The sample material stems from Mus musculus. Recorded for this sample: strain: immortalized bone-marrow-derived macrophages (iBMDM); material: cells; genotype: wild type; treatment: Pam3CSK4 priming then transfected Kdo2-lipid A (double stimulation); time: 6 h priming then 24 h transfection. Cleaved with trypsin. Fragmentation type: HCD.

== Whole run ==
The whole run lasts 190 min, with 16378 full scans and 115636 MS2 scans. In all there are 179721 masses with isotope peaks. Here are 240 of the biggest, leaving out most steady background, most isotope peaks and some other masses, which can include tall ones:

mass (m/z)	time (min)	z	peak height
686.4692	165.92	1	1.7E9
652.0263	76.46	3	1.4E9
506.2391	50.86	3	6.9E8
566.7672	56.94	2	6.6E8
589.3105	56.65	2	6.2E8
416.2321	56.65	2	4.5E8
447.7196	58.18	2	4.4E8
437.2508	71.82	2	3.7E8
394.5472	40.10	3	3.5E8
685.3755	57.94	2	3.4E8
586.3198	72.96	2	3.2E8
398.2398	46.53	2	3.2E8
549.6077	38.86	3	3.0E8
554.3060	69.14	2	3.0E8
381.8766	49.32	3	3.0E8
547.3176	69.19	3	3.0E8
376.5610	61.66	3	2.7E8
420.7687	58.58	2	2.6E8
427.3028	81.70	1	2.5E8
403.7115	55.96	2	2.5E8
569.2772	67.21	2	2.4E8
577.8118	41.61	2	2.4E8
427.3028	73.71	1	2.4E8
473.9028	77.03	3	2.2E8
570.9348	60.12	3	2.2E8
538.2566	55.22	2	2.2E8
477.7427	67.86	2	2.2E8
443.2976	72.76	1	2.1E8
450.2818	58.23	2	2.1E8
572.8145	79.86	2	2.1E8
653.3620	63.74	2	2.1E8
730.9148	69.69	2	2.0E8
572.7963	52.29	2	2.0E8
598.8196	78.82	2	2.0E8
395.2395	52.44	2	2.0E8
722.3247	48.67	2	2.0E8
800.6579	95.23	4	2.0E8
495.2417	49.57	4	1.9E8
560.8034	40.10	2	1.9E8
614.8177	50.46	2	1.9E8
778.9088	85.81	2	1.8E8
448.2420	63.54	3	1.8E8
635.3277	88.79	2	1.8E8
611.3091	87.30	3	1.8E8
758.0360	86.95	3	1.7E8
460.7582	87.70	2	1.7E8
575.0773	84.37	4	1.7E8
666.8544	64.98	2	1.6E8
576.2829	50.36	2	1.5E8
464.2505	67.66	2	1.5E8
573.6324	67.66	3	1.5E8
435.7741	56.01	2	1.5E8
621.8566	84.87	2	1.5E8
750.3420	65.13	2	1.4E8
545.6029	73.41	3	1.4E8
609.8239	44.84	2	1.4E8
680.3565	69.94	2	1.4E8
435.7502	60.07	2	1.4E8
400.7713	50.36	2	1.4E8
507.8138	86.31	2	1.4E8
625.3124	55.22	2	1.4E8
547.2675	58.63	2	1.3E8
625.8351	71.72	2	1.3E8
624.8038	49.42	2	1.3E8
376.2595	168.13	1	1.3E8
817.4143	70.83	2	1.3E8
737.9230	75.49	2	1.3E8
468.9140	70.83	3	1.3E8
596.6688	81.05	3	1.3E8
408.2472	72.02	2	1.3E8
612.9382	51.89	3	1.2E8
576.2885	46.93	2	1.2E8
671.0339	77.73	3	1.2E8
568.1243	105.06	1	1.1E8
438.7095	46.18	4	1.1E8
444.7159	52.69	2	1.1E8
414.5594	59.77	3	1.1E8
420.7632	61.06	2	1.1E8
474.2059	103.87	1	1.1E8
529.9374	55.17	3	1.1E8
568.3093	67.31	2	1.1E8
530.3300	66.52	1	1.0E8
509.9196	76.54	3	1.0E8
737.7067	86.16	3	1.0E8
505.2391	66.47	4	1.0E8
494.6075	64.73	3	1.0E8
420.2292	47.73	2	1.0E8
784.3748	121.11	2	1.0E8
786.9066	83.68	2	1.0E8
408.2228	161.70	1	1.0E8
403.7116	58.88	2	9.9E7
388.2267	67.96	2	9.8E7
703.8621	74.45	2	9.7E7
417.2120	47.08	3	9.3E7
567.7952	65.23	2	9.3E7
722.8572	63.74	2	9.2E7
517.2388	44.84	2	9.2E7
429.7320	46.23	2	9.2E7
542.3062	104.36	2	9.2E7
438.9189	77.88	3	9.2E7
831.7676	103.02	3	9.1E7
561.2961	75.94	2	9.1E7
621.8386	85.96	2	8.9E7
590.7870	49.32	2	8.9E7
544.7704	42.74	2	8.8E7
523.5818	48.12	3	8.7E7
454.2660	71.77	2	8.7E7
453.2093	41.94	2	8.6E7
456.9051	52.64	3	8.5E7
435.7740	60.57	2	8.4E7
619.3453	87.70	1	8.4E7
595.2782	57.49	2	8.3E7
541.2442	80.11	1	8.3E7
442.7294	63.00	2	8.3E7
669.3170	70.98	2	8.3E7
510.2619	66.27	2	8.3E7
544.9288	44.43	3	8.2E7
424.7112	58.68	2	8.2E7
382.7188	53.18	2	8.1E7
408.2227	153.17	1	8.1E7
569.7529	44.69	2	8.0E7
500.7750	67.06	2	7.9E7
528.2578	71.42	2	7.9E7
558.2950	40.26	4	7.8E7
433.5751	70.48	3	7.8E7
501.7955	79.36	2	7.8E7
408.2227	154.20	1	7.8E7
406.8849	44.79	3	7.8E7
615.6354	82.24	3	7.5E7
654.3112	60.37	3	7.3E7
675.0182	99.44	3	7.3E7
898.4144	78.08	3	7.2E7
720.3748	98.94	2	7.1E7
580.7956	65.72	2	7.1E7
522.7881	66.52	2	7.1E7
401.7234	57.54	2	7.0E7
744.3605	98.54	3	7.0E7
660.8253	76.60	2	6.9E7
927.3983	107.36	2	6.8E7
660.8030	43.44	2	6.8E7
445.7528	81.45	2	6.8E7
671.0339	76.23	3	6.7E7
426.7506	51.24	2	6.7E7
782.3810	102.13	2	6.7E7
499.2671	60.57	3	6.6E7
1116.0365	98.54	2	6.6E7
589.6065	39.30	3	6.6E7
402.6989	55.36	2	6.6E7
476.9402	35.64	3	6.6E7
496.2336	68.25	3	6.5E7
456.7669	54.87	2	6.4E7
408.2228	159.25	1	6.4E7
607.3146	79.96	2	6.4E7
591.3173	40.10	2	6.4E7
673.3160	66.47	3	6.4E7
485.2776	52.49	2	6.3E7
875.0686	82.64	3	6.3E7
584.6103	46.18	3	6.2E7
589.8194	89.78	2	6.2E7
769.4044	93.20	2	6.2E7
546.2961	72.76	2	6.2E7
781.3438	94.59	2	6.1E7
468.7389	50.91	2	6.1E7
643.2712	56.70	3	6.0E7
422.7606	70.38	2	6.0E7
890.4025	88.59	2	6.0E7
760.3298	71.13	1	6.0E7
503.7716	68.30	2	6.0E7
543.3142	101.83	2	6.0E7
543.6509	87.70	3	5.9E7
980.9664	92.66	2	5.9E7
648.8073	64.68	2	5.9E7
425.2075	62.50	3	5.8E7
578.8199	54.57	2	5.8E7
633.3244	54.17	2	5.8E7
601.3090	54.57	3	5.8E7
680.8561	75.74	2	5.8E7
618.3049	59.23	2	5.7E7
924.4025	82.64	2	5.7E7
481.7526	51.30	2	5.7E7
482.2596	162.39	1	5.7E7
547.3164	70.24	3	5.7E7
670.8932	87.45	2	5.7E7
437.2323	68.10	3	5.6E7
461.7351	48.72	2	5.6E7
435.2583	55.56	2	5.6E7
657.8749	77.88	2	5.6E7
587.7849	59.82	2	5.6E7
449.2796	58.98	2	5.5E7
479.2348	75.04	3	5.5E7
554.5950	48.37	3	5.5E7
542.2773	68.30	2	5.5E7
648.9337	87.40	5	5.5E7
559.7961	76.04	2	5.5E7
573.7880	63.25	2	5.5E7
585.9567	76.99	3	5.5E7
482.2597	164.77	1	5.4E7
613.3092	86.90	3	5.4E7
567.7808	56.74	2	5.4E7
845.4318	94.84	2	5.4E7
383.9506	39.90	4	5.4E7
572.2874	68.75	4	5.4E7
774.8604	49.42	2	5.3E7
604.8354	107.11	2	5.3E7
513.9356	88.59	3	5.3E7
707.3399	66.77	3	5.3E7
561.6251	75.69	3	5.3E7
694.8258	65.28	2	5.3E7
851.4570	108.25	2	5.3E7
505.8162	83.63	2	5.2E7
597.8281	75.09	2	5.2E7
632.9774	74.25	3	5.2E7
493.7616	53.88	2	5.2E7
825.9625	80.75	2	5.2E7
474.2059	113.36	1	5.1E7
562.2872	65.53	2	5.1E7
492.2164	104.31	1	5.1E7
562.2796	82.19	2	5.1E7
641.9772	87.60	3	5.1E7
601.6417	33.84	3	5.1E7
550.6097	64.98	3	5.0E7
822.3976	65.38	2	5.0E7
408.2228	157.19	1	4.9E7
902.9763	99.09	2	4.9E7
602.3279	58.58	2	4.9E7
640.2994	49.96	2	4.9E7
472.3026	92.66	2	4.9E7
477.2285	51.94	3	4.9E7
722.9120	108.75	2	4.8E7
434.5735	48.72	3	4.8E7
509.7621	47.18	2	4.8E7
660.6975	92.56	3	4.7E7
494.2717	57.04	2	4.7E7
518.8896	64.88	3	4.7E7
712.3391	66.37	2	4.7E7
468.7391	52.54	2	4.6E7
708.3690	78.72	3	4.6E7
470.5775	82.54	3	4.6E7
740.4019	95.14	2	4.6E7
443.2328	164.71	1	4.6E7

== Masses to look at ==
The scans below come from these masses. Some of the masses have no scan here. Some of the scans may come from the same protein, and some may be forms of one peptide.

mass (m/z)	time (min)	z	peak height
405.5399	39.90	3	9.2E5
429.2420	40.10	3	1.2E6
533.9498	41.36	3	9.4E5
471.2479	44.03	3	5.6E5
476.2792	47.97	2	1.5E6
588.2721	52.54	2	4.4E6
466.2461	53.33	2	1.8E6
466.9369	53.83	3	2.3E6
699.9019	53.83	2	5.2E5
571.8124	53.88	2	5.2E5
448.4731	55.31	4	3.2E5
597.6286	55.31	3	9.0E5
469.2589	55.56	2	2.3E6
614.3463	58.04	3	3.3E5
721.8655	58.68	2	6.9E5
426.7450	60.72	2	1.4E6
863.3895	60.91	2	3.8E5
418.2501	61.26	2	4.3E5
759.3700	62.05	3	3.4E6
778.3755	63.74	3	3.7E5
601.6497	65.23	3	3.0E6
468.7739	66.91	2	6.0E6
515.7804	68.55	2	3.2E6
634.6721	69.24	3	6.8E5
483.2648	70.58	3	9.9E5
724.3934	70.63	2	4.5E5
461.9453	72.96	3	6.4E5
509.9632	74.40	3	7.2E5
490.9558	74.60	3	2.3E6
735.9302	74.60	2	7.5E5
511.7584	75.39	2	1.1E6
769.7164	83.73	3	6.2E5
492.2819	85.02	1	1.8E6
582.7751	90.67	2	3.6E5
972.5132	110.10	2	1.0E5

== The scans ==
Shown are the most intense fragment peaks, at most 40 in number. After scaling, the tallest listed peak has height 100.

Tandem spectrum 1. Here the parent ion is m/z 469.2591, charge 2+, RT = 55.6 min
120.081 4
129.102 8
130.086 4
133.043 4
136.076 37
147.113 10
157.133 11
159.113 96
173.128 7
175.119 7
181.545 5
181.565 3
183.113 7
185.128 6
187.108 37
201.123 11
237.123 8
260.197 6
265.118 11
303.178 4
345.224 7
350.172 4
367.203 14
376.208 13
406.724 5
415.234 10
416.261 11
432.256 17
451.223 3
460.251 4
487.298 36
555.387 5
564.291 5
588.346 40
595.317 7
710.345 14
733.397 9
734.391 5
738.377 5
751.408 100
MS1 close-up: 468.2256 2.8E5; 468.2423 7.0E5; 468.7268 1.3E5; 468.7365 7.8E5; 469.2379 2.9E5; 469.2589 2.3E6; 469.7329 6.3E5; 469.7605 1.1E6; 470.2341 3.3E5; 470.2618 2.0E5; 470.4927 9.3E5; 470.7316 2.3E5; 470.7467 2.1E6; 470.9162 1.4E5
Interpreted peaks: {"175.12": "y1 +R", "303.18": "y2 +Q", "416.26": "y3 +L", "487.30": "y4 +A", "588.35": "y5 +T", "751.41": "y6 +Y", "376.21": "y6++", "187.11": "b2 +SV", "350.17": "b3 +Y", "451.22": "b4 +T", "733.40": "y6-H2O", "367.20": "y6-H2O++", "159.11": "a2", "460.25": "p-H2O++", "157.13": "internal AL-CO", "185.13": "internal AL", "237.12": "internal YT-CO", "265.12": "internal YT", "136.08": "Imm-Y"}
Likeliest peptide: SVYTALQR (firm)

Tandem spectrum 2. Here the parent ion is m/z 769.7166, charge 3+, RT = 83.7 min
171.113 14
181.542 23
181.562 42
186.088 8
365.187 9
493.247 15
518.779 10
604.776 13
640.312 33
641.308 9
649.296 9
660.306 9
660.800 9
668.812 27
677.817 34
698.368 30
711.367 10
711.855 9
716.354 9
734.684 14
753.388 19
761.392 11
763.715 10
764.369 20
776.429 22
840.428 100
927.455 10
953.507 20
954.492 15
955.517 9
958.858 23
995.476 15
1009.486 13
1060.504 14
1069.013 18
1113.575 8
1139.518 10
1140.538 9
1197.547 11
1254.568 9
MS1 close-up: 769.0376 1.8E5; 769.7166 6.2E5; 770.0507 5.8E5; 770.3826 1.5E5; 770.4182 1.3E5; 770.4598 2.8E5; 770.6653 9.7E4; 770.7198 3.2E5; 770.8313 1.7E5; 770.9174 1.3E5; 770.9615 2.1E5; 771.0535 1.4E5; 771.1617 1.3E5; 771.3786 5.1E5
Interpreted peaks: {"365.19": "y3 +AM[+15.9949]K", "493.25": "y4 +Q", "640.31": "y5 +F", "753.39": "y6 +L", "840.43": "y7 +S", "953.51": "y8 +I", "1069.01": "y19++", "171.11": "b2 +AV", "995.48": "b9", "1139.52": "b11 +SG", "677.82": "b13++ +NT", "776.43": "y7-CH4SO", "518.78": "y9-H2O++", "1009.49": "y18-H2O++", "1060.50": "y19-NH3++", "668.81": "b13-H2O++", "763.72": "p-H2O+++"}
Likeliest peptide: AVTGYKDPYSGNTISLFQAM[+15.9949]K (good)

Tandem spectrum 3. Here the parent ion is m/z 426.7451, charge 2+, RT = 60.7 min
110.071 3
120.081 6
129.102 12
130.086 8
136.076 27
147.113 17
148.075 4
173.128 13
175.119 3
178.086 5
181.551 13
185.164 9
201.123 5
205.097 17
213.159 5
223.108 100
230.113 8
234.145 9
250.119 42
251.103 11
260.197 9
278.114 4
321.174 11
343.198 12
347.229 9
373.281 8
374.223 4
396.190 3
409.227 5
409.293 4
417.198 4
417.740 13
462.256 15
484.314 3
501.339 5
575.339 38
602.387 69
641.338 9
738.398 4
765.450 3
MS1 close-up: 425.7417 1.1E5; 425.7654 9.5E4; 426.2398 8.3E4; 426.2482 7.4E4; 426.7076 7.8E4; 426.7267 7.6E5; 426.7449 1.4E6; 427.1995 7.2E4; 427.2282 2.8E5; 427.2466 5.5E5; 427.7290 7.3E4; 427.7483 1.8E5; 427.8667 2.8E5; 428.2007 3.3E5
Interpreted peaks: {"147.11": "y1 +K", "260.20": "y2 +L", "373.28": "y3 +L", "501.34": "y4 +Q", "602.39": "y5 +T", "765.45": "y6 +Y", "251.10": "b2 +SY", "129.10": "y1-H2O", "130.09": "y1-NH3", "484.31": "y4-NH3", "374.22": "y6-H2O++", "223.11": "a2", "417.74": "p-H2O++", "230.11": "internal TQ", "343.20": "internal TQL", "136.08": "Imm-Y"}
Likeliest peptide: SYTQLLK (firm)

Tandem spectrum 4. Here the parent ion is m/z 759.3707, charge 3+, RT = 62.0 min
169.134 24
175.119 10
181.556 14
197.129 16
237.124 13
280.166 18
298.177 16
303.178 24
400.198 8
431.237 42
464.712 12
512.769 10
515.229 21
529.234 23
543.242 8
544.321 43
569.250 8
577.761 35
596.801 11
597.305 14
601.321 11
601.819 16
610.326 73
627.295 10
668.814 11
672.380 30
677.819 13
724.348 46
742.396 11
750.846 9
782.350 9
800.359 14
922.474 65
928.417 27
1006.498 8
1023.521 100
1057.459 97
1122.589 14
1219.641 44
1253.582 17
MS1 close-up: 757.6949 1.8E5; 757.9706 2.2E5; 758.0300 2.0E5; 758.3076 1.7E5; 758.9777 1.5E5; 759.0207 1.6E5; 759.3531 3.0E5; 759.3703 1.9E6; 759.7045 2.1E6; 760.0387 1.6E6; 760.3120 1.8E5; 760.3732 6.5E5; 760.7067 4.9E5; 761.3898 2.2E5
Interpreted peaks: {"175.12": "y1 +R", "303.18": "y2 +Q", "431.24": "y3 +Q", "544.32": "y4 +L", "672.38": "y5 +Q", "922.47": "y7 +YS", "1023.52": "y8 +T", "1122.59": "y9 +V", "1219.64": "y10 +P", "610.33": "y10++", "400.20": "b3 +VYH", "515.23": "b4 +D", "800.36": "b7 +PST", "928.42": "b8 +Q", "464.71": "b8++", "1057.46": "b9 +E", "529.23": "b9++", "577.76": "b10++ +P", "1253.58": "b11 +V", "627.30": "b11++", "677.82": "b12++ +T", "1006.50": "y8-NH3", "601.32": "y10-H2O++", "601.82": "y10-NH3++", "782.35": "b7-H2O", "569.25": "b10-NH3++", "668.81": "b12-H2O++", "169.13": "internal PV-CO", "197.13": "internal PV", "280.17": "internal PVT-H2O", "298.18": "internal PVT", "543.24": "internal PSTQE"}
Likeliest peptide: VYHDPSTQEPVTYSQLQQR (firm)

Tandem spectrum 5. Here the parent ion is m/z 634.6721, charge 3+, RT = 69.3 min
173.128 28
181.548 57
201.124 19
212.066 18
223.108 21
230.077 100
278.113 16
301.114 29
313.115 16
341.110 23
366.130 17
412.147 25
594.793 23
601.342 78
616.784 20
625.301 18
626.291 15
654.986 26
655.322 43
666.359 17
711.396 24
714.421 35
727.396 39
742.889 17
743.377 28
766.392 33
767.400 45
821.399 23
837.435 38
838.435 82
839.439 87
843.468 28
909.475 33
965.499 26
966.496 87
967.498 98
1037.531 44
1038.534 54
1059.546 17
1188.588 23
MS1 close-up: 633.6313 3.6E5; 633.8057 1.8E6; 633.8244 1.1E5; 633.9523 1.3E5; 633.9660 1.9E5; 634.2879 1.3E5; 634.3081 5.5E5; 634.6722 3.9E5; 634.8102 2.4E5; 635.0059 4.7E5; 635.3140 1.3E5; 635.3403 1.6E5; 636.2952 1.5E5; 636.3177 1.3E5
Interpreted peaks: {"601.34": "y5", "714.42": "y6 +I", "843.47": "y7 +E", "711.40": "b6", "1059.55": "b10", "1188.59": "b11 +E", "594.79": "b11++", "766.39": "y14-H2O++"}
Likeliest peptide: VRPC[+57.0215]VVYGGAEIGQQIR (good)

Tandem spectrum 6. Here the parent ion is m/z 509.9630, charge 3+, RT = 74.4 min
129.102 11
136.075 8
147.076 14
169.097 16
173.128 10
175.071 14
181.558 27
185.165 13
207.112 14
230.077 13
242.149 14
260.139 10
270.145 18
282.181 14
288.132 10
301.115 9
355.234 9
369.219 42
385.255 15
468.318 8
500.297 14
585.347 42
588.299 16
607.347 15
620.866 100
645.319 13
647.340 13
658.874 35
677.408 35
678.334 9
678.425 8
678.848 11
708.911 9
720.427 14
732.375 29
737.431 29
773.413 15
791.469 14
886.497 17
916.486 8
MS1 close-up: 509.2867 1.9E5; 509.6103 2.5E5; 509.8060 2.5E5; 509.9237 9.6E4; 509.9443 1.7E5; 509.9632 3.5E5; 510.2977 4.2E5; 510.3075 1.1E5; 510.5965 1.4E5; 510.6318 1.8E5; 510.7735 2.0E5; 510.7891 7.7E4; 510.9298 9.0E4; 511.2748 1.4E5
Interpreted peaks: {"588.30": "y5", "773.41": "y6 +K[+57.0215]", "886.50": "y7 +L", "500.30": "y8++ +L", "585.35": "y10++ +GL", "620.87": "y11++ +A", "677.41": "y12++ +I", "175.07": "b2 +SS", "129.10": "y1-H2O", "270.15": "b3-H2O", "147.08": "a2", "242.15": "internal IAG", "355.23": "internal IAGL"}
Likeliest peptide: SSIAGLLLK[+57.0215]PTNEK (tentative) or SSIAGLLLKPTNE[+57.0215]K (speculative)

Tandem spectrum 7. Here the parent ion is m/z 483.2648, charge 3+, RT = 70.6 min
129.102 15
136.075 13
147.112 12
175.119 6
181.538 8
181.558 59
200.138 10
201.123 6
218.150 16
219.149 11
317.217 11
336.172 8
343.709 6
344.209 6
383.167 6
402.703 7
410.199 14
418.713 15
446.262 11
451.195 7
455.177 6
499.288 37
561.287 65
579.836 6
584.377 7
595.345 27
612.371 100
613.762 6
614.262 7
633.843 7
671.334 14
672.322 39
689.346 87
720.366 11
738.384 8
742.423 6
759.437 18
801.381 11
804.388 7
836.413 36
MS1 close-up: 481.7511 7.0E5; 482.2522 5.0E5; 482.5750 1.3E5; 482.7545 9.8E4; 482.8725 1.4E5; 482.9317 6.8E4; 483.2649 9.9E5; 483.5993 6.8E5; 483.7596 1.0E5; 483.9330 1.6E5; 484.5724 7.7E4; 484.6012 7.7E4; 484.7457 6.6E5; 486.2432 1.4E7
Interpreted peaks: {"147.11": "y1 +K", "218.15": "y2 +A", "317.22": "y3 +V", "446.26": "y4 +E", "561.29": "y5 +D", "689.35": "y6 +Q", "836.41": "y7 +F", "418.71": "y7++", "499.29": "b4", "612.37": "b5 +L", "759.44": "b6 +F", "129.10": "y1-H2O", "200.14": "y2-H2O", "201.12": "y2-NH3", "671.33": "y6-H2O", "672.32": "y6-NH3", "336.17": "y6-H2O++", "410.20": "y7-NH3++", "595.35": "b5-NH3", "584.38": "a5"}
Likeliest peptide: KLEQLFQDEVAK (firm)

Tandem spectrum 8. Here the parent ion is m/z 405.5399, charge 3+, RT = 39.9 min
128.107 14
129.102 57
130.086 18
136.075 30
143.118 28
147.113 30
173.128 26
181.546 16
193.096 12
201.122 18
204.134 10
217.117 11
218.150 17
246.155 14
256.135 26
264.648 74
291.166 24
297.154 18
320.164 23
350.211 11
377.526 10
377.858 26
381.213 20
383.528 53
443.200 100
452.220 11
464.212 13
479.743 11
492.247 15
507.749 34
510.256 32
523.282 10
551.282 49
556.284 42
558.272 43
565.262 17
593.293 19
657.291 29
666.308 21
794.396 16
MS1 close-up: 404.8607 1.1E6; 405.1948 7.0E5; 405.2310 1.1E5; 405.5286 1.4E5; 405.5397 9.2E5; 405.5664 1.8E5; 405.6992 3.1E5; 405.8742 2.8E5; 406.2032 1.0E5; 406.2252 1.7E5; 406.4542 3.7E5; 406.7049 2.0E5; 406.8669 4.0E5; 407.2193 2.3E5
Interpreted peaks: {"147.11": "y1 +K", "204.13": "y2 +G", "291.17": "y3 +S", "551.28": "y5 +PY", "666.31": "y6 +D", "794.40": "y7 +K", "507.75": "y9++ +GY", "558.27": "y10++ +T", "201.12": "b2 +VT", "129.10": "y1-H2O", "130.09": "y1-NH3", "173.13": "a2", "464.21": "internal GYKD", "136.08": "Imm-Y"}
Likeliest peptide: VTGYKDPYSGK (firm)

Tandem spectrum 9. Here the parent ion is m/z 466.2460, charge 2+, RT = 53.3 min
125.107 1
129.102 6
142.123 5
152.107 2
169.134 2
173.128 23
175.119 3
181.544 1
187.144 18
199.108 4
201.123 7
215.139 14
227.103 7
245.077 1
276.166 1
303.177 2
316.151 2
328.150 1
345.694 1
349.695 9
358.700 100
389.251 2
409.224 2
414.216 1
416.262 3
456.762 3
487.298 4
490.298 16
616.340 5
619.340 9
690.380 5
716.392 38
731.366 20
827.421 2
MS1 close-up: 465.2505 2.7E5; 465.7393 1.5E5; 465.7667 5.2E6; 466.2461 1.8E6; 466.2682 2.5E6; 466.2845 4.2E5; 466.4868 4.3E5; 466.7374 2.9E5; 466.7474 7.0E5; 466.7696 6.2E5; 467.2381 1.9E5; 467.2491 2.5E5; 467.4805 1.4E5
Interpreted peaks: {"175.12": "y1 +R", "303.18": "y2 +Q", "416.26": "y3 +L", "487.30": "y4 +A", "616.34": "y5 +E", "731.37": "y6 +D", "201.12": "b2 +SL", "316.15": "b3 +D", "827.42": "y7-NH3", "414.22": "y7-NH3++", "173.13": "a2"}
Likeliest peptide: SLDEALQR (firm)

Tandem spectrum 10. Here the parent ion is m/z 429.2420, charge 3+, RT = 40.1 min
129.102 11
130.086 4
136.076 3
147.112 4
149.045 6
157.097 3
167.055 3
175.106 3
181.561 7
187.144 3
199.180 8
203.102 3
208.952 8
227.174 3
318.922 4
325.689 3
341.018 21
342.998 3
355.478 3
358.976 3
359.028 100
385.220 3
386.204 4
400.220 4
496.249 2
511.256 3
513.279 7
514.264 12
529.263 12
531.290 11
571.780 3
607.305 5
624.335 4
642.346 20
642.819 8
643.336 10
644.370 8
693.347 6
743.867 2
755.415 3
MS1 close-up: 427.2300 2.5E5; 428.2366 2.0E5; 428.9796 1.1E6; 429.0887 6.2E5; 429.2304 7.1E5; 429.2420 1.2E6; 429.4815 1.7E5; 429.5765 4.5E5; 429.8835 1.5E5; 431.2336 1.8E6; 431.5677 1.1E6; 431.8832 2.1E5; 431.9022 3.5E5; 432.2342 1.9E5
Interpreted peaks: {"147.11": "y1 +K", "531.29": "y4 +QQQ", "644.37": "y5 +L", "400.22": "b4", "529.26": "b5 +E", "642.35": "b6 +L", "755.42": "b7 +L", "129.10": "y1-H2O", "130.09": "y1-NH3", "385.22": "y3-H2O", "386.20": "y3-NH3", "513.28": "y4-H2O", "514.26": "y4-NH3", "511.26": "b5-H2O", "624.34": "b6-H2O"}
Likeliest peptide: KAEAELLQQQK (firm)

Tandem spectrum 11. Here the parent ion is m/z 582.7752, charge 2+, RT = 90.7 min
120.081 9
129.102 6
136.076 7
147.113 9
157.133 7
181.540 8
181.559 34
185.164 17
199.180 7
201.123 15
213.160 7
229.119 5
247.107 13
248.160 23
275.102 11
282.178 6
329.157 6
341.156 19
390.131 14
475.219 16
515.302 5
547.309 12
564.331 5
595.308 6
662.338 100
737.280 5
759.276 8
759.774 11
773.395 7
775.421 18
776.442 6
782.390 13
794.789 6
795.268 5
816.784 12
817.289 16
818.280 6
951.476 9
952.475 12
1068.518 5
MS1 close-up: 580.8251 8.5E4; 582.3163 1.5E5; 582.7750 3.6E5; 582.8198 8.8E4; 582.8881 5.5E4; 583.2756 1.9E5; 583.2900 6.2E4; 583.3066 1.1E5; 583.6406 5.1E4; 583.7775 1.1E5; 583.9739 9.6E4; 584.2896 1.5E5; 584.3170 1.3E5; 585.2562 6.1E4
Interpreted peaks: {"147.11": "y1 +K", "248.16": "y2 +T", "547.31": "y5 +DAI", "662.34": "y6 +D", "775.42": "y7 +I", "275.10": "b2 +[-17.0265]-QY", "390.13": "b3 +D", "129.10": "y1-H2O", "247.11": "a2", "201.12": "internal DI-CO", "229.12": "internal DI", "136.08": "Imm-Y"}
Likeliest peptide: [-17.0265]-QYDIDDAITK (firm)

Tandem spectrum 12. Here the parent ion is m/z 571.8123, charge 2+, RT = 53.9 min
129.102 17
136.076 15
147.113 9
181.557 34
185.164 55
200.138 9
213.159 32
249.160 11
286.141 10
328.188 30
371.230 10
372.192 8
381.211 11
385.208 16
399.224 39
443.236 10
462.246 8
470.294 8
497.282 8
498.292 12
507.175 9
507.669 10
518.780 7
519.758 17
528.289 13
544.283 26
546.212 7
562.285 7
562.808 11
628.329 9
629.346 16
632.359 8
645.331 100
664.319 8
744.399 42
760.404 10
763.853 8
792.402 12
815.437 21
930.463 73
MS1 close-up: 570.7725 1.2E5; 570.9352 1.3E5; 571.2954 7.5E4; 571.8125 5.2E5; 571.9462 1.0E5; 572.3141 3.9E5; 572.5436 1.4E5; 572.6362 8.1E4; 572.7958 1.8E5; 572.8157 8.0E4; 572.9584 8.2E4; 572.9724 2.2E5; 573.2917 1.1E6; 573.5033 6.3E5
Interpreted peaks: {"443.24": "y4", "544.28": "y5 +T", "645.33": "y6 +T", "744.40": "y7 +V", "815.44": "y8 +A", "930.46": "y9 +D", "213.16": "b2 +VL", "328.19": "b3 +D", "399.22": "b4 +A", "498.29": "b5 +V", "381.21": "b4-H2O", "185.16": "a2", "371.23": "a4", "470.29": "a5", "562.81": "p-H2O++", "286.14": "internal DAV"}
Likeliest peptide: VLDAVTTNPGR (firm)

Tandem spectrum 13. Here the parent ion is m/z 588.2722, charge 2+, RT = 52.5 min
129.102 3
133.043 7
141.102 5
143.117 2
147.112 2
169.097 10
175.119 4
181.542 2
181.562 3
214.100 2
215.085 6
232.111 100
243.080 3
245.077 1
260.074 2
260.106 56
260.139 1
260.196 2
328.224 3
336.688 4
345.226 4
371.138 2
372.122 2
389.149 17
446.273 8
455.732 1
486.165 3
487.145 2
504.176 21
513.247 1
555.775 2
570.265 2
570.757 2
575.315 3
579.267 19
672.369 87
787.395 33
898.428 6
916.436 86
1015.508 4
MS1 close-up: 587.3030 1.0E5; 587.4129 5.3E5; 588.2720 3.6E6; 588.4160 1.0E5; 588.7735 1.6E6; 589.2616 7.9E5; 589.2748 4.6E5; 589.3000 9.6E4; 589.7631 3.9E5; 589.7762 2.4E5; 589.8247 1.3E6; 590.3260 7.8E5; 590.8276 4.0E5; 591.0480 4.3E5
Interpreted peaks: {"175.12": "y1 +R", "345.23": "y3 +GL", "446.27": "y4 +T", "575.32": "y5 +E", "672.37": "y6 +P", "336.69": "y6++", "787.40": "y7 +D", "916.44": "y8 +E", "1015.51": "y9 +V", "260.11": "b2 +C[+57.0215]V", "389.15": "b3 +E", "504.18": "b4 +D", "898.43": "y8-H2O", "371.14": "b3-H2O", "486.17": "b4-H2O", "133.04": "a1", "232.11": "a2", "579.27": "p-H2O++", "245.08": "internal ED"}
Likeliest peptide: C[+57.0215]VEDPETGLR (firm)

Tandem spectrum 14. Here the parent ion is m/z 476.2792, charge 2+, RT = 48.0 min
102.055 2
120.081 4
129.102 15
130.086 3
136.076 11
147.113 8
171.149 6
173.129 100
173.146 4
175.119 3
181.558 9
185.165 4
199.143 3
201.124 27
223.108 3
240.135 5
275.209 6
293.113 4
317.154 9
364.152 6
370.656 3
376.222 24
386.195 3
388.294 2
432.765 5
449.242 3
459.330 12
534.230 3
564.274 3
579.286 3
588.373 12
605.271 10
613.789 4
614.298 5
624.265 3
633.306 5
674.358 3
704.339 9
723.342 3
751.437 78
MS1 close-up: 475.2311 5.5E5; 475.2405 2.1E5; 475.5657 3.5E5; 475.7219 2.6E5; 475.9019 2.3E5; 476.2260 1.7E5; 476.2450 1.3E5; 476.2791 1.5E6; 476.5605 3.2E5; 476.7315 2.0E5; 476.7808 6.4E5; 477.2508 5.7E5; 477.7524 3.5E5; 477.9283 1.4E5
Interpreted peaks: {"147.11": "y1 +K", "275.21": "y2 +K", "388.29": "y3 +L", "459.33": "y4 +A", "588.37": "y5 +E", "751.44": "y6 +Y", "376.22": "y6++", "432.77": "y7++ +I", "201.12": "b2 +SI", "129.10": "y1-H2O", "130.09": "y1-NH3", "173.13": "a2", "293.11": "internal YE", "364.15": "internal YEA", "102.06": "Imm-E", "136.08": "Imm-Y"}
Likeliest peptide: SIYEALKK (firm)

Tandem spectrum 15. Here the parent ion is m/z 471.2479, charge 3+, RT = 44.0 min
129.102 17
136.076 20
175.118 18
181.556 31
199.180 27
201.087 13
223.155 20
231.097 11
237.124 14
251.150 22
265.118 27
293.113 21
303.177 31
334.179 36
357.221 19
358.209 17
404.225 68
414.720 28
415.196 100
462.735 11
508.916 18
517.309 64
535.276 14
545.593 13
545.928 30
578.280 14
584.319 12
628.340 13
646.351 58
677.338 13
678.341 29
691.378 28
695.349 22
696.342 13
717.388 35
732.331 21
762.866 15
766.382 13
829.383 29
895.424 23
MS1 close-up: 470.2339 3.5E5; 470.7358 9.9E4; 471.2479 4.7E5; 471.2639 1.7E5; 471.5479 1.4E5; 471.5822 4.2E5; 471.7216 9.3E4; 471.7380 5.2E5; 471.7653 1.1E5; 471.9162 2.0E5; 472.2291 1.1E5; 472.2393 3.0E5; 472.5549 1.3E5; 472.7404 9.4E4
Interpreted peaks: {"175.12": "y1 +R", "303.18": "y2 +Q", "404.23": "y3 +T", "517.31": "y4 +L", "646.35": "y5 +E", "717.39": "y6 +A", "695.35": "b7", "766.38": "b8 +A", "895.42": "b9 +E", "628.34": "y5-H2O", "677.34": "b7-H2O"}
Likeliest peptide: AQGHTTVAELTQR (firm)

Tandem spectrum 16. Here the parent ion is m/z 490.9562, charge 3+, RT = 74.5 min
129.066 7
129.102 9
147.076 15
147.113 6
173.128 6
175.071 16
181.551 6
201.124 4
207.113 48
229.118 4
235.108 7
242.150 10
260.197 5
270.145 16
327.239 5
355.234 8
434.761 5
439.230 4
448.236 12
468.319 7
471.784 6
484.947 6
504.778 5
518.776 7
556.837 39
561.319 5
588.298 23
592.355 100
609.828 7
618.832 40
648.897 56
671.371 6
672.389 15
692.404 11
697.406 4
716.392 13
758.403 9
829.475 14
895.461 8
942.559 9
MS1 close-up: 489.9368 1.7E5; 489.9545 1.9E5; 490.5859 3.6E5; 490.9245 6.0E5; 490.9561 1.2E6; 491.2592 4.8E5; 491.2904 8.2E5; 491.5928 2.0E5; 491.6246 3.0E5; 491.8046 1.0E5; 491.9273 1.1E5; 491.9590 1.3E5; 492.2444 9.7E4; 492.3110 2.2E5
Interpreted peaks: {"147.11": "y1 +K", "588.30": "y5", "716.39": "y6 +K", "829.48": "y7 +L", "942.56": "y8 +L", "471.78": "y8++", "556.84": "y10++ +GL", "592.36": "y11++ +A", "648.90": "y12++ +I", "175.07": "b2 +SS", "129.10": "y1-H2O", "270.15": "b3-H2O", "147.08": "a2", "484.95": "p-H2O+++", "129.07": "internal AG", "173.13": "internal SI-CO", "201.12": "internal SI", "242.15": "internal IAG", "355.23": "internal IAGL"}
Likeliest peptide: SSIAGLLLKPTNEK (firm)

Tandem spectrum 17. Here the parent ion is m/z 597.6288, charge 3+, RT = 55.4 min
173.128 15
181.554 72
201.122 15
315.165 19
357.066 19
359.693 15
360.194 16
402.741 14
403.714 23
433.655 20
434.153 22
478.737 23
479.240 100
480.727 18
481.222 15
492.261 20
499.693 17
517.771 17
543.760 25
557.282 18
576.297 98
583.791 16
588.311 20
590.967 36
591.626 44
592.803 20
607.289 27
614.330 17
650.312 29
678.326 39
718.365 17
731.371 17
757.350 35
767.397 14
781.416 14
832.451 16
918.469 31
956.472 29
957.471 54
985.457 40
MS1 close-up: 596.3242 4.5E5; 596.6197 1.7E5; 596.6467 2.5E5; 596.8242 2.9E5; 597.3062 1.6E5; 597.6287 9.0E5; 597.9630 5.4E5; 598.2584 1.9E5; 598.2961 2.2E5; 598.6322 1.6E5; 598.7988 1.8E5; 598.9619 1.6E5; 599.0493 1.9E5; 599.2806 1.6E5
Interpreted peaks: {"492.26": "y4", "607.29": "y5 +D", "678.33": "y6 +A", "403.71": "y7++ +K", "517.77": "y9++ +LD", "767.40": "y13++", "757.35": "b7", "985.46": "b9 +LD", "557.28": "b10++ +K", "592.80": "b11++ +A", "650.31": "b12++ +D", "614.33": "y6-CH4SO", "583.79": "b11-H2O++", "957.47": "a9", "576.30": "p-CH4SO+++", "591.63": "p-H2O+++", "315.17": "internal DKA"}
Likeliest peptide: AGEVERDLDKADGM[+15.9949]IR (good)

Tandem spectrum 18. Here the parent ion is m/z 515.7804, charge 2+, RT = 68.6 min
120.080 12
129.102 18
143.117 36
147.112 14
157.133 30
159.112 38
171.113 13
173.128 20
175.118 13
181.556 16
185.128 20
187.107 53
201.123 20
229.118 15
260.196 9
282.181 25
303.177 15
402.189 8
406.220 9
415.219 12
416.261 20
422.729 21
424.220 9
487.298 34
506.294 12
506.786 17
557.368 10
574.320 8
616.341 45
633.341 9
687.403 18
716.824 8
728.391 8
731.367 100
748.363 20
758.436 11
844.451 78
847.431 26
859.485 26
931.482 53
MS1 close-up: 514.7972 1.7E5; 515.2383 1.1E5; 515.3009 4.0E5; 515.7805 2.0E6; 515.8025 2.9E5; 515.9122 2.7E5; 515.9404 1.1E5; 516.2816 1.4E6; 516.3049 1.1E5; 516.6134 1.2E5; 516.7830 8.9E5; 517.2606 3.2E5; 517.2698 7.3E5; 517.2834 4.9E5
Compared with scan 9, this peptide measures about 99.07 Da heavier. The peaks in common include that scan's y1, y2, y3, y4, y5 and y6. Moved by the same mass: scan 9's b3 to 415.22 (b4 here).
Interpreted peaks: {"175.12": "y1 +R", "303.18": "y2 +Q", "416.26": "y3 +L", "487.30": "y4 +A", "616.34": "y5 +E", "731.37": "y6 +D", "844.45": "y7 +L", "422.73": "y7++", "931.48": "y8 +S", "187.11": "b2 +VS", "415.22": "b4 +LD", "282.18": "b3-H2O", "159.11": "a2", "157.13": "internal AL-CO", "173.13": "internal SL-CO", "185.13": "internal AL", "201.12": "internal SL", "229.12": "internal LD"}
Likeliest peptide: VSLDEALQR (firm)

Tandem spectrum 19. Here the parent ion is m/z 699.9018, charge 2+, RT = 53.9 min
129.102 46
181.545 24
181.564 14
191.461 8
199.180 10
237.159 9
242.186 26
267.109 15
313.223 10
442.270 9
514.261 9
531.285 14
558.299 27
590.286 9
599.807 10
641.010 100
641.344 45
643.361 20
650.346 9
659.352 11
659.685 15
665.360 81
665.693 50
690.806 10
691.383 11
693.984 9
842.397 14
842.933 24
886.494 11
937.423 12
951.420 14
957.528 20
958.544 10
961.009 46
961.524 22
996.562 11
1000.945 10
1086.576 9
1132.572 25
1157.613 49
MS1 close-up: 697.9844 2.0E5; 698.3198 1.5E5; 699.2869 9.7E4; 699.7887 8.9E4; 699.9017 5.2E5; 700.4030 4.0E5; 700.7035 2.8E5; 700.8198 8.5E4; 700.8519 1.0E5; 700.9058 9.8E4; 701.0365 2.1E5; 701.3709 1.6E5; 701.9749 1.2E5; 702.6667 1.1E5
Interpreted peaks: {"531.29": "y4", "886.49": "y7 +ELL", "957.53": "y8 +A", "1086.58": "y9 +E", "1157.61": "y10 +A", "643.36": "y11++ +K", "242.19": "b2 +LK", "313.22": "b3 +A", "442.27": "b4 +E", "996.56": "b9", "129.10": "y1-H2O", "514.26": "y4-NH3", "691.38": "p-NH3++"}
Likeliest peptide: LKAEAELLQQQK (firm)

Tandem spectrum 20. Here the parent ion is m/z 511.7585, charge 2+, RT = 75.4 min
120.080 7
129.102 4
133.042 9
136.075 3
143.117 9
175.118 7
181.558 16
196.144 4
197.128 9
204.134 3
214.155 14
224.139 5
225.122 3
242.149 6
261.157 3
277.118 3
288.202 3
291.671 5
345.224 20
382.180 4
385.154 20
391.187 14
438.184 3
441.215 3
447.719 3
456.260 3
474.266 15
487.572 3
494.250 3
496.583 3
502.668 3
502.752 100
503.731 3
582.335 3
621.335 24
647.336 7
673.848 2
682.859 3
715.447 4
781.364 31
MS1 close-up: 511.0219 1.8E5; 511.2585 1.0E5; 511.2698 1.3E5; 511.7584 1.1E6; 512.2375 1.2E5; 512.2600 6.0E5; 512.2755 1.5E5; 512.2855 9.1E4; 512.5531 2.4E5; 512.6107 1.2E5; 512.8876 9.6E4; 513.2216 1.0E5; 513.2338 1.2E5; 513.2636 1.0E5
Interpreted peaks: {"175.12": "y1 +R", "288.20": "y2 +L", "345.22": "y3 +G", "474.27": "y4 +E", "621.34": "y5 +F", "781.36": "y6 +C[+57.0215]", "391.19": "y6++", "242.15": "b2 +QL", "456.26": "y4-H2O", "382.18": "y6-H2O++", "224.14": "b2-H2O", "225.12": "b2-NH3", "385.15": "b3-NH3", "214.16": "a2", "502.75": "p-H2O++", "277.12": "internal FE", "120.08": "Imm-F", "133.04": "Imm-C(cam)"}
Likeliest peptide: QLC[+57.0215]FEGLR (firm)

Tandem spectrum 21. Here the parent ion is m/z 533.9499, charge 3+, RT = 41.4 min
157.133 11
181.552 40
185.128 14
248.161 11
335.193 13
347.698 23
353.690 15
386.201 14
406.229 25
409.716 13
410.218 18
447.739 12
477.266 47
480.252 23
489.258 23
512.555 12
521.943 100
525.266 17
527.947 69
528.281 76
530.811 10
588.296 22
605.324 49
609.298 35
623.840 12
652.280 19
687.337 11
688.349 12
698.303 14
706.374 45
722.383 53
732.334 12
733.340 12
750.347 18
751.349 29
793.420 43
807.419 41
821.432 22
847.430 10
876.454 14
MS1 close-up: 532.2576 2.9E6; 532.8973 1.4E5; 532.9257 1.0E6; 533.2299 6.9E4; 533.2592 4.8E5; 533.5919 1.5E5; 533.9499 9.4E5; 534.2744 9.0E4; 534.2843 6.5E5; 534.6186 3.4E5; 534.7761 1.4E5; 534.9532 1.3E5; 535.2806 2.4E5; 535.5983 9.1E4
Interpreted peaks: {"248.16": "y2 +TK", "335.19": "y3 +S", "406.23": "y4 +A", "477.27": "y5 +A", "605.32": "y6 +Q", "706.37": "y7 +T", "353.69": "y7++", "807.42": "y8 +T", "185.13": "b2 +AL", "480.25": "b5 +AHS", "609.30": "b6 +E", "722.38": "b7 +I", "793.42": "b8 +A", "447.74": "b9++ +T", "588.30": "y6-NH3", "876.45": "b9-H2O", "489.26": "b10-H2O++", "157.13": "a2", "527.95": "p-H2O+++", "528.28": "p-H2O+++ M+1"}
Likeliest peptide: ALAHSEIATTQAASTK (firm)

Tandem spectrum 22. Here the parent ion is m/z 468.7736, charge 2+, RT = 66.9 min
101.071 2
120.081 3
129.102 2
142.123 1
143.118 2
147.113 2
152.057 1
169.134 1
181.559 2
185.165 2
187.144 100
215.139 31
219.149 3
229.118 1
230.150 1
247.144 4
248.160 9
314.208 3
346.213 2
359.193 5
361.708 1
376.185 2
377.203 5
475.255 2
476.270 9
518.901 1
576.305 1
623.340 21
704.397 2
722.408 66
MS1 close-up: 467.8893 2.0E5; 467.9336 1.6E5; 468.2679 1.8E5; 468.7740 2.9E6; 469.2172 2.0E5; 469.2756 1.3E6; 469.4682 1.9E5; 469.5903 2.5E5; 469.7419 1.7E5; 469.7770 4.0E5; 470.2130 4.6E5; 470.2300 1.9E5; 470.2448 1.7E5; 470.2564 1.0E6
Interpreted peaks: {"147.11": "y1 +K", "248.16": "y2 +T", "377.20": "y3 +E", "476.27": "y4 +V", "623.34": "y5 +F", "722.41": "y6 +V", "361.71": "y6++", "215.14": "b2 +TI", "314.21": "b3 +V", "129.10": "y1-H2O", "230.15": "y2-H2O", "359.19": "y3-H2O", "704.40": "y6-H2O", "187.14": "a2", "219.15": "internal VF-CO", "229.12": "internal VE", "247.14": "internal VF", "346.21": "internal VFV", "376.19": "internal FVE", "475.26": "internal VFVE", "120.08": "Imm-F"}
Likeliest peptide: TIVFVETK (tentative) or TLVFVETK (tentative)

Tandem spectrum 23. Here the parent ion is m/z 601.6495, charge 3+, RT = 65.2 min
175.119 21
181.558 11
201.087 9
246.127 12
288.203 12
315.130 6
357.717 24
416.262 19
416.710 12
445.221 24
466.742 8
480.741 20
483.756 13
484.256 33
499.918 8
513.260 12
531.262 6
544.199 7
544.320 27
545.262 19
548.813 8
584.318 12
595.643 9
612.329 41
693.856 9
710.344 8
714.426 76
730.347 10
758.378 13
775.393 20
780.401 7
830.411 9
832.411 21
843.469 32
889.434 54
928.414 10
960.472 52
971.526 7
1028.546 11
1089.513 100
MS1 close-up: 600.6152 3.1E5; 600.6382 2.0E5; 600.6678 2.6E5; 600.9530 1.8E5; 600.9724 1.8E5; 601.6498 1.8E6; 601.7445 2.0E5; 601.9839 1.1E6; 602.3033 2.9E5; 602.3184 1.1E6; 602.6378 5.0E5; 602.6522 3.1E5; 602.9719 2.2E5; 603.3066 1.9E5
Compared with scan 5, the neutral mass is about 99.07 Da lighter. Shared peaks include scan 5's y6 and y7. Moved by the same mass, divided by the ion's charge: that scan's b6 to 612.33 (b5 here), b10 to 960.47 (b9 here), b11 to 1089.51 (b10 here), b11++ to 545.26 (b10++ here).
Interpreted peaks: {"175.12": "y1 +R", "288.20": "y2 +I", "416.26": "y3 +Q", "544.32": "y4 +Q", "714.43": "y6 +IG", "357.72": "y6++", "843.47": "y7 +E", "971.53": "y9 +GA", "1028.55": "y10 +G", "513.26": "b4", "612.33": "b5 +V", "775.39": "b6 +Y", "832.41": "b7 +G", "416.71": "b7++", "889.43": "b8 +G", "445.22": "b8++", "960.47": "b9 +A", "480.74": "b9++", "1089.51": "b10 +E", "545.26": "b10++", "758.38": "b14++", "584.32": "y5-NH3", "595.64": "p-H2O+++", "201.09": "internal AE", "315.13": "internal GGAE"}
Likeliest peptide: RPC[+57.0215]VVYGGAEIGQQIR (firm)

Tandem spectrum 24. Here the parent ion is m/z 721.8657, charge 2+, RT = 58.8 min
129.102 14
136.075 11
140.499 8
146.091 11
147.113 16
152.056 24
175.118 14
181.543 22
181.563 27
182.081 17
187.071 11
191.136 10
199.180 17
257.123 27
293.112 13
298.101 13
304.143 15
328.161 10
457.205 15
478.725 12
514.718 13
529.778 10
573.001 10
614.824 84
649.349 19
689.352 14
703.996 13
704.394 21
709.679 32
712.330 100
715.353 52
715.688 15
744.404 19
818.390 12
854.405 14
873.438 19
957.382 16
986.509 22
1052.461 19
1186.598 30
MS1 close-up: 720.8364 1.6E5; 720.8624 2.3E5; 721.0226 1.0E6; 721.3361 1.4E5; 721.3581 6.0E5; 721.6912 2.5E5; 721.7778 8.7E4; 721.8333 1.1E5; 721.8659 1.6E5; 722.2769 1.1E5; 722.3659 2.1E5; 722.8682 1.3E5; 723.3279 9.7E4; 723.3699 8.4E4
Interpreted peaks: {"175.12": "y1 +R", "744.40": "y6", "873.44": "y7 +E", "986.51": "y8 +L", "1186.60": "y10 +AE", "257.12": "b2 +[+57.0215]-AQ", "328.16": "b3 +A", "457.21": "b4 +E"}
Likeliest peptide: [+57.0215]-AQAELEAQELQR (fair)

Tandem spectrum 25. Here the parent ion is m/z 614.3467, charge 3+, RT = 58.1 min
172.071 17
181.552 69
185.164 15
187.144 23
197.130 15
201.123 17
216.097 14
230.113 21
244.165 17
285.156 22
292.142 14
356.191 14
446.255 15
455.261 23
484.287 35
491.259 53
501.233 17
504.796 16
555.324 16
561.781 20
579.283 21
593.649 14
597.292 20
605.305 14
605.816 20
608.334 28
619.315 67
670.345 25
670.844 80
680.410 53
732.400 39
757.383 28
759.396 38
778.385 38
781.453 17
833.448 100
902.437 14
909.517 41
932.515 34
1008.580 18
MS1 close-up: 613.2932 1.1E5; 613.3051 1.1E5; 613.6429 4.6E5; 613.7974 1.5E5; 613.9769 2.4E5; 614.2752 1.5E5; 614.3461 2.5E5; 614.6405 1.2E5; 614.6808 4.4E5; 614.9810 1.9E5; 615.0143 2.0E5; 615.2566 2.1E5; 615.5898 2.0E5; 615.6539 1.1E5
Interpreted peaks: {"491.26": "y4", "619.32": "y5 +Q", "732.40": "y6 +L", "833.45": "y7 +T", "932.52": "y8 +V", "484.29": "b6", "680.41": "b8 +PV", "781.45": "b9 +T", "909.52": "b10 +Q", "455.26": "b10++", "1008.58": "b11 +V", "504.80": "b11++", "555.32": "b12++ +T", "446.26": "b10-H2O++", "197.13": "internal PV", "201.12": "internal VT", "216.10": "internal QS", "230.11": "internal TQ", "285.16": "internal AGVG"}
Likeliest peptide: KAGVGAPVTQVTLQSTQR (good)

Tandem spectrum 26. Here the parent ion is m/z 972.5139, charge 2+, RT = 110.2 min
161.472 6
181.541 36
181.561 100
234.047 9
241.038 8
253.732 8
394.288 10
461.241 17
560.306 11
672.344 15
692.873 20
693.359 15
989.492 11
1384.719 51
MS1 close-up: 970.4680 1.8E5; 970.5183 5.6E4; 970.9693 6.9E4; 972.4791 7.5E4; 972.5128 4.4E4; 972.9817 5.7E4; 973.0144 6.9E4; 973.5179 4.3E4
Interpreted peaks: {"989.49": "y10", "1384.72": "y14", "692.87": "y14++", "461.24": "b4", "560.31": "b5 +V"}
Likeliest peptide: FALEVPGLQSVVANDASAR (tentative)

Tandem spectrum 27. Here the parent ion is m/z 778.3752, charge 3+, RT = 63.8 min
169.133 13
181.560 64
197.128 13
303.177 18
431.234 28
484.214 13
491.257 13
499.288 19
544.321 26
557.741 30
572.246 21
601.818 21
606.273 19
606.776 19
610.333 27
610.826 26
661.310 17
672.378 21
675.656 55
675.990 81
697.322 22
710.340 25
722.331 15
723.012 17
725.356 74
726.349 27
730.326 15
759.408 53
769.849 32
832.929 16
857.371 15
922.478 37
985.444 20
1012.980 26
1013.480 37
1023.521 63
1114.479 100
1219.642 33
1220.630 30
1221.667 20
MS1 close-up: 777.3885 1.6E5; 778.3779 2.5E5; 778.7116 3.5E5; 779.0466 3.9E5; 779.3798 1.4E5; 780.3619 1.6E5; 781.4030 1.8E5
Interpreted peaks: {"303.18": "y2 +QR", "431.23": "y3 +Q", "544.32": "y4 +L", "672.38": "y5 +Q", "759.41": "y6 +S", "922.48": "y7 +Y", "1023.52": "y8 +T", "1219.64": "y10 +PV", "610.33": "y10++", "832.93": "y14++", "572.25": "b4", "857.37": "b7 +PST", "985.44": "b8 +Q", "1114.48": "b9 +E", "557.74": "b9++", "606.27": "b10++ +P", "601.82": "y10-NH3++", "484.21": "b8-H2O++", "697.32": "b12-H2O++", "169.13": "internal PV-CO", "197.13": "internal PV", "606.78": "b10++ M+1"}
Likeliest peptide: VYH[+57.0215]DPSTQEPVTYSQLQQR (speculative) or [+57.0215]-VYHDPSTQEPVTYSQLQQR (speculative) or VYHD[+57.0215]PSTQEPVTYSQLQQR (speculative)

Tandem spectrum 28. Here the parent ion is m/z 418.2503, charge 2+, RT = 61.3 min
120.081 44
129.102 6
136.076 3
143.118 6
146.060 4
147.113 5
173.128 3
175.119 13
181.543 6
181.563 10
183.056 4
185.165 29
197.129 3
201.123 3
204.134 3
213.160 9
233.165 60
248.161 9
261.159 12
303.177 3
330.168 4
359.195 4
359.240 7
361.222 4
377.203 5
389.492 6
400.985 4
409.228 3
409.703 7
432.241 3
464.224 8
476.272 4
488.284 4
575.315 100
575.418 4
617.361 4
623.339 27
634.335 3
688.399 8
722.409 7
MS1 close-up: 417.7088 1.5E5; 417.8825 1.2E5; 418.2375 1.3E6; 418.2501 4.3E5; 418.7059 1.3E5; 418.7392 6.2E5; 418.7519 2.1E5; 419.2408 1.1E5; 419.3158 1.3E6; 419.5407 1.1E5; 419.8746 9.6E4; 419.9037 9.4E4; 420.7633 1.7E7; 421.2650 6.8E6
Interpreted peaks: {"147.11": "y1 +K", "248.16": "y2 +T", "377.20": "y3 +E", "476.27": "y4 +V", "623.34": "y5 +F", "722.41": "y6 +V", "213.16": "b2 +IV", "129.10": "y1-H2O", "359.20": "y3-H2O", "185.17": "a2", "330.17": "internal VET", "120.08": "Imm-F"}
Likeliest peptide: IVFVETK (tentative) or LVFVETK (tentative)

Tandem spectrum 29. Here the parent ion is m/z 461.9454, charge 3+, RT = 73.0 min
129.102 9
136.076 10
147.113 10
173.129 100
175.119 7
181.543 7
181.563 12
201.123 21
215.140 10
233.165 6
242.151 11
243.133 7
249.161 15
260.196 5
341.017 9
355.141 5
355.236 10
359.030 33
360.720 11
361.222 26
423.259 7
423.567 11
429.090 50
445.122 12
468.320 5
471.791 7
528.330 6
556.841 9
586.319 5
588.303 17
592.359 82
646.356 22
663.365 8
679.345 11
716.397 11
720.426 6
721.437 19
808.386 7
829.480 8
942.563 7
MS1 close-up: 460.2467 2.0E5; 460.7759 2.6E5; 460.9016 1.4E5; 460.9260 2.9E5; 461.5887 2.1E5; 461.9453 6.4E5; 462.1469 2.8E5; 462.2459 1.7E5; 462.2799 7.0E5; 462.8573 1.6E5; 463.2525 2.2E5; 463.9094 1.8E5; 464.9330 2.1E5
Compared with scan 16, the neutral mass is about 87.03 Da lighter. Shared peaks include scan 16's y1, y5, y6, y7, y8, y8++, y10++ and y11++.
Interpreted peaks: {"147.11": "y1 +K", "588.30": "y5", "716.40": "y6 +K", "829.48": "y7 +L", "942.56": "y8 +L", "471.79": "y8++", "528.33": "y9++ +L", "556.84": "y10++ +G", "592.36": "y11++ +A", "201.12": "b2 +SI", "129.10": "y1-H2O", "173.13": "a2", "242.15": "internal IAG", "355.24": "internal IAGL"}
Likeliest peptide: SIAGLLLKPTNEK (firm)

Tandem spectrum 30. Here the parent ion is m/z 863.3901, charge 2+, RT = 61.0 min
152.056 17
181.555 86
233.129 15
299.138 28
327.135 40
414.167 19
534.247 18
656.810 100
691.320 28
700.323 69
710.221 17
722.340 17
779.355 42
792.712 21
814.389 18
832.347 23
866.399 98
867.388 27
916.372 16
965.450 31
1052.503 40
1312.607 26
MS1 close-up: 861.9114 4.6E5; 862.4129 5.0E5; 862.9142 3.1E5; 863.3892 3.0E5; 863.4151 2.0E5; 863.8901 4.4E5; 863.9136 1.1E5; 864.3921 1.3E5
Interpreted peaks: {"722.34": "y8", "779.36": "y9 +G", "866.40": "y10 +S", "965.45": "y11 +V", "1052.50": "y12 +S", "1312.61": "y14 +PY", "656.81": "y14++", "700.32": "y15++ +S", "327.14": "b2 +YY", "414.17": "b3 +S", "691.32": "y15-H2O++", "299.14": "a2"}
Likeliest peptide: YYSPYSVSGSGSTAGSR (good)

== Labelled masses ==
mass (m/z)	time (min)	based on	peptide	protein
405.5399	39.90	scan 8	VTGYKDPYSGK	Plec
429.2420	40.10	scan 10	KAEAELLQQQK	Plec
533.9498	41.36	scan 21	ALAHSEIATTQAASTK	Plec
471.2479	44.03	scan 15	AQGHTTVAELTQR	Plec
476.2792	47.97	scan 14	SIYEALKK	Plec
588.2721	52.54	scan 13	C[+57.0215]VEDPETGLR	Plec
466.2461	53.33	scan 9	SLDEALQR	Plec
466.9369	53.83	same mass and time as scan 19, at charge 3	LKAEAELLQQQK	Plec
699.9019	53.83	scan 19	LKAEAELLQQQK	Plec
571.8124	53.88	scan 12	VLDAVTTNPGR	Trmt1
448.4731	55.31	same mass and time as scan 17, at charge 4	AGEVERDLDKADGM[+15.9949]IR	Plec
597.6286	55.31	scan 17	AGEVERDLDKADGM[+15.9949]IR	Plec
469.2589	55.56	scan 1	SVYTALQR	Plec
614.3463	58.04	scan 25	KAGVGAPVTQVTLQSTQR	Plec
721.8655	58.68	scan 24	[+57.0215]-AQAELEAQELQR (uncertain)	Plec, if the peptide is right
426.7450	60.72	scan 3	SYTQLLK	Plec
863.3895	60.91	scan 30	YYSPYSVSGSGSTAGSR	Plec
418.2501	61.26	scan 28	IVFVETK (I or L uncertain)	Ddx3x (or a close relative)
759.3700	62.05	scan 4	VYHDPSTQEPVTYSQLQQR	Plec
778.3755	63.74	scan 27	VYH[+57.0215]DPSTQEPVTYSQLQQR (only a guess)	Plec, if the peptide is right
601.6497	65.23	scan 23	RPC[+57.0215]VVYGGAEIGQQIR	Ddx3x
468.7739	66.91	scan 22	TIVFVETK (I or L uncertain)	Ddx3x (or a close relative)
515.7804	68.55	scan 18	VSLDEALQR	Plec
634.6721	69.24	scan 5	VRPC[+57.0215]VVYGGAEIGQQIR	Ddx3x
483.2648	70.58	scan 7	KLEQLFQDEVAK	Plec
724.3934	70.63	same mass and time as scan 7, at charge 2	KLEQLFQDEVAK	Plec
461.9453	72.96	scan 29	SIAGLLLKPTNEK	Plec
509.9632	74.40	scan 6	SSIAGLLLK[+57.0215]PTNEK (only a guess)	Plec, if the peptide is right
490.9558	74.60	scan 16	SSIAGLLLKPTNEK	Plec
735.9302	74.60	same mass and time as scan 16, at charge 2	SSIAGLLLKPTNEK	Plec
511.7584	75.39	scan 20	QLC[+57.0215]FEGLR	Plec
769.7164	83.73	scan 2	AVTGYKDPYSGNTISLFQAM[+15.9949]K	Plec
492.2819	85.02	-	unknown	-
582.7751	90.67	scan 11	[-17.0265]-QYDIDDAITK	Plec
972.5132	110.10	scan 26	FALEVPGLQSVVANDASAR (uncertain)	Trmt1, if the peptide is right

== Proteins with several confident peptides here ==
- Scans 1, 2, 3, 4, 7, 8, 9, 10, 11, 13, 14, 15, 16, 17, 18, 19, 20, 21, 25, 29 and 30: 21 peptides of Plectin (Plec, Q9QXS1). These scans cover residues 583-598, 641-658, 2470-2481, 2660-2671, 2753-2768, 2817-2829, 2840-2853, 2855-2862, 3015-3024, 3115-3122, 3183-3190, 3324-3342, 3576-3596, 4000-4006, 4155-4165, 4346-4355, 4550-4558 and 4618-4634 of its 4691 residues. Scans 6, 24 and 27 may belong here too.
- Scans 5, 22, 23 and 28: 4 peptides of ATP-dependent RNA helicase DDX3X (Ddx3x, Q62167). These scans cover residues 295-311 and 444-451 of its 662 residues. 2 of the peptides could also come from a close relative.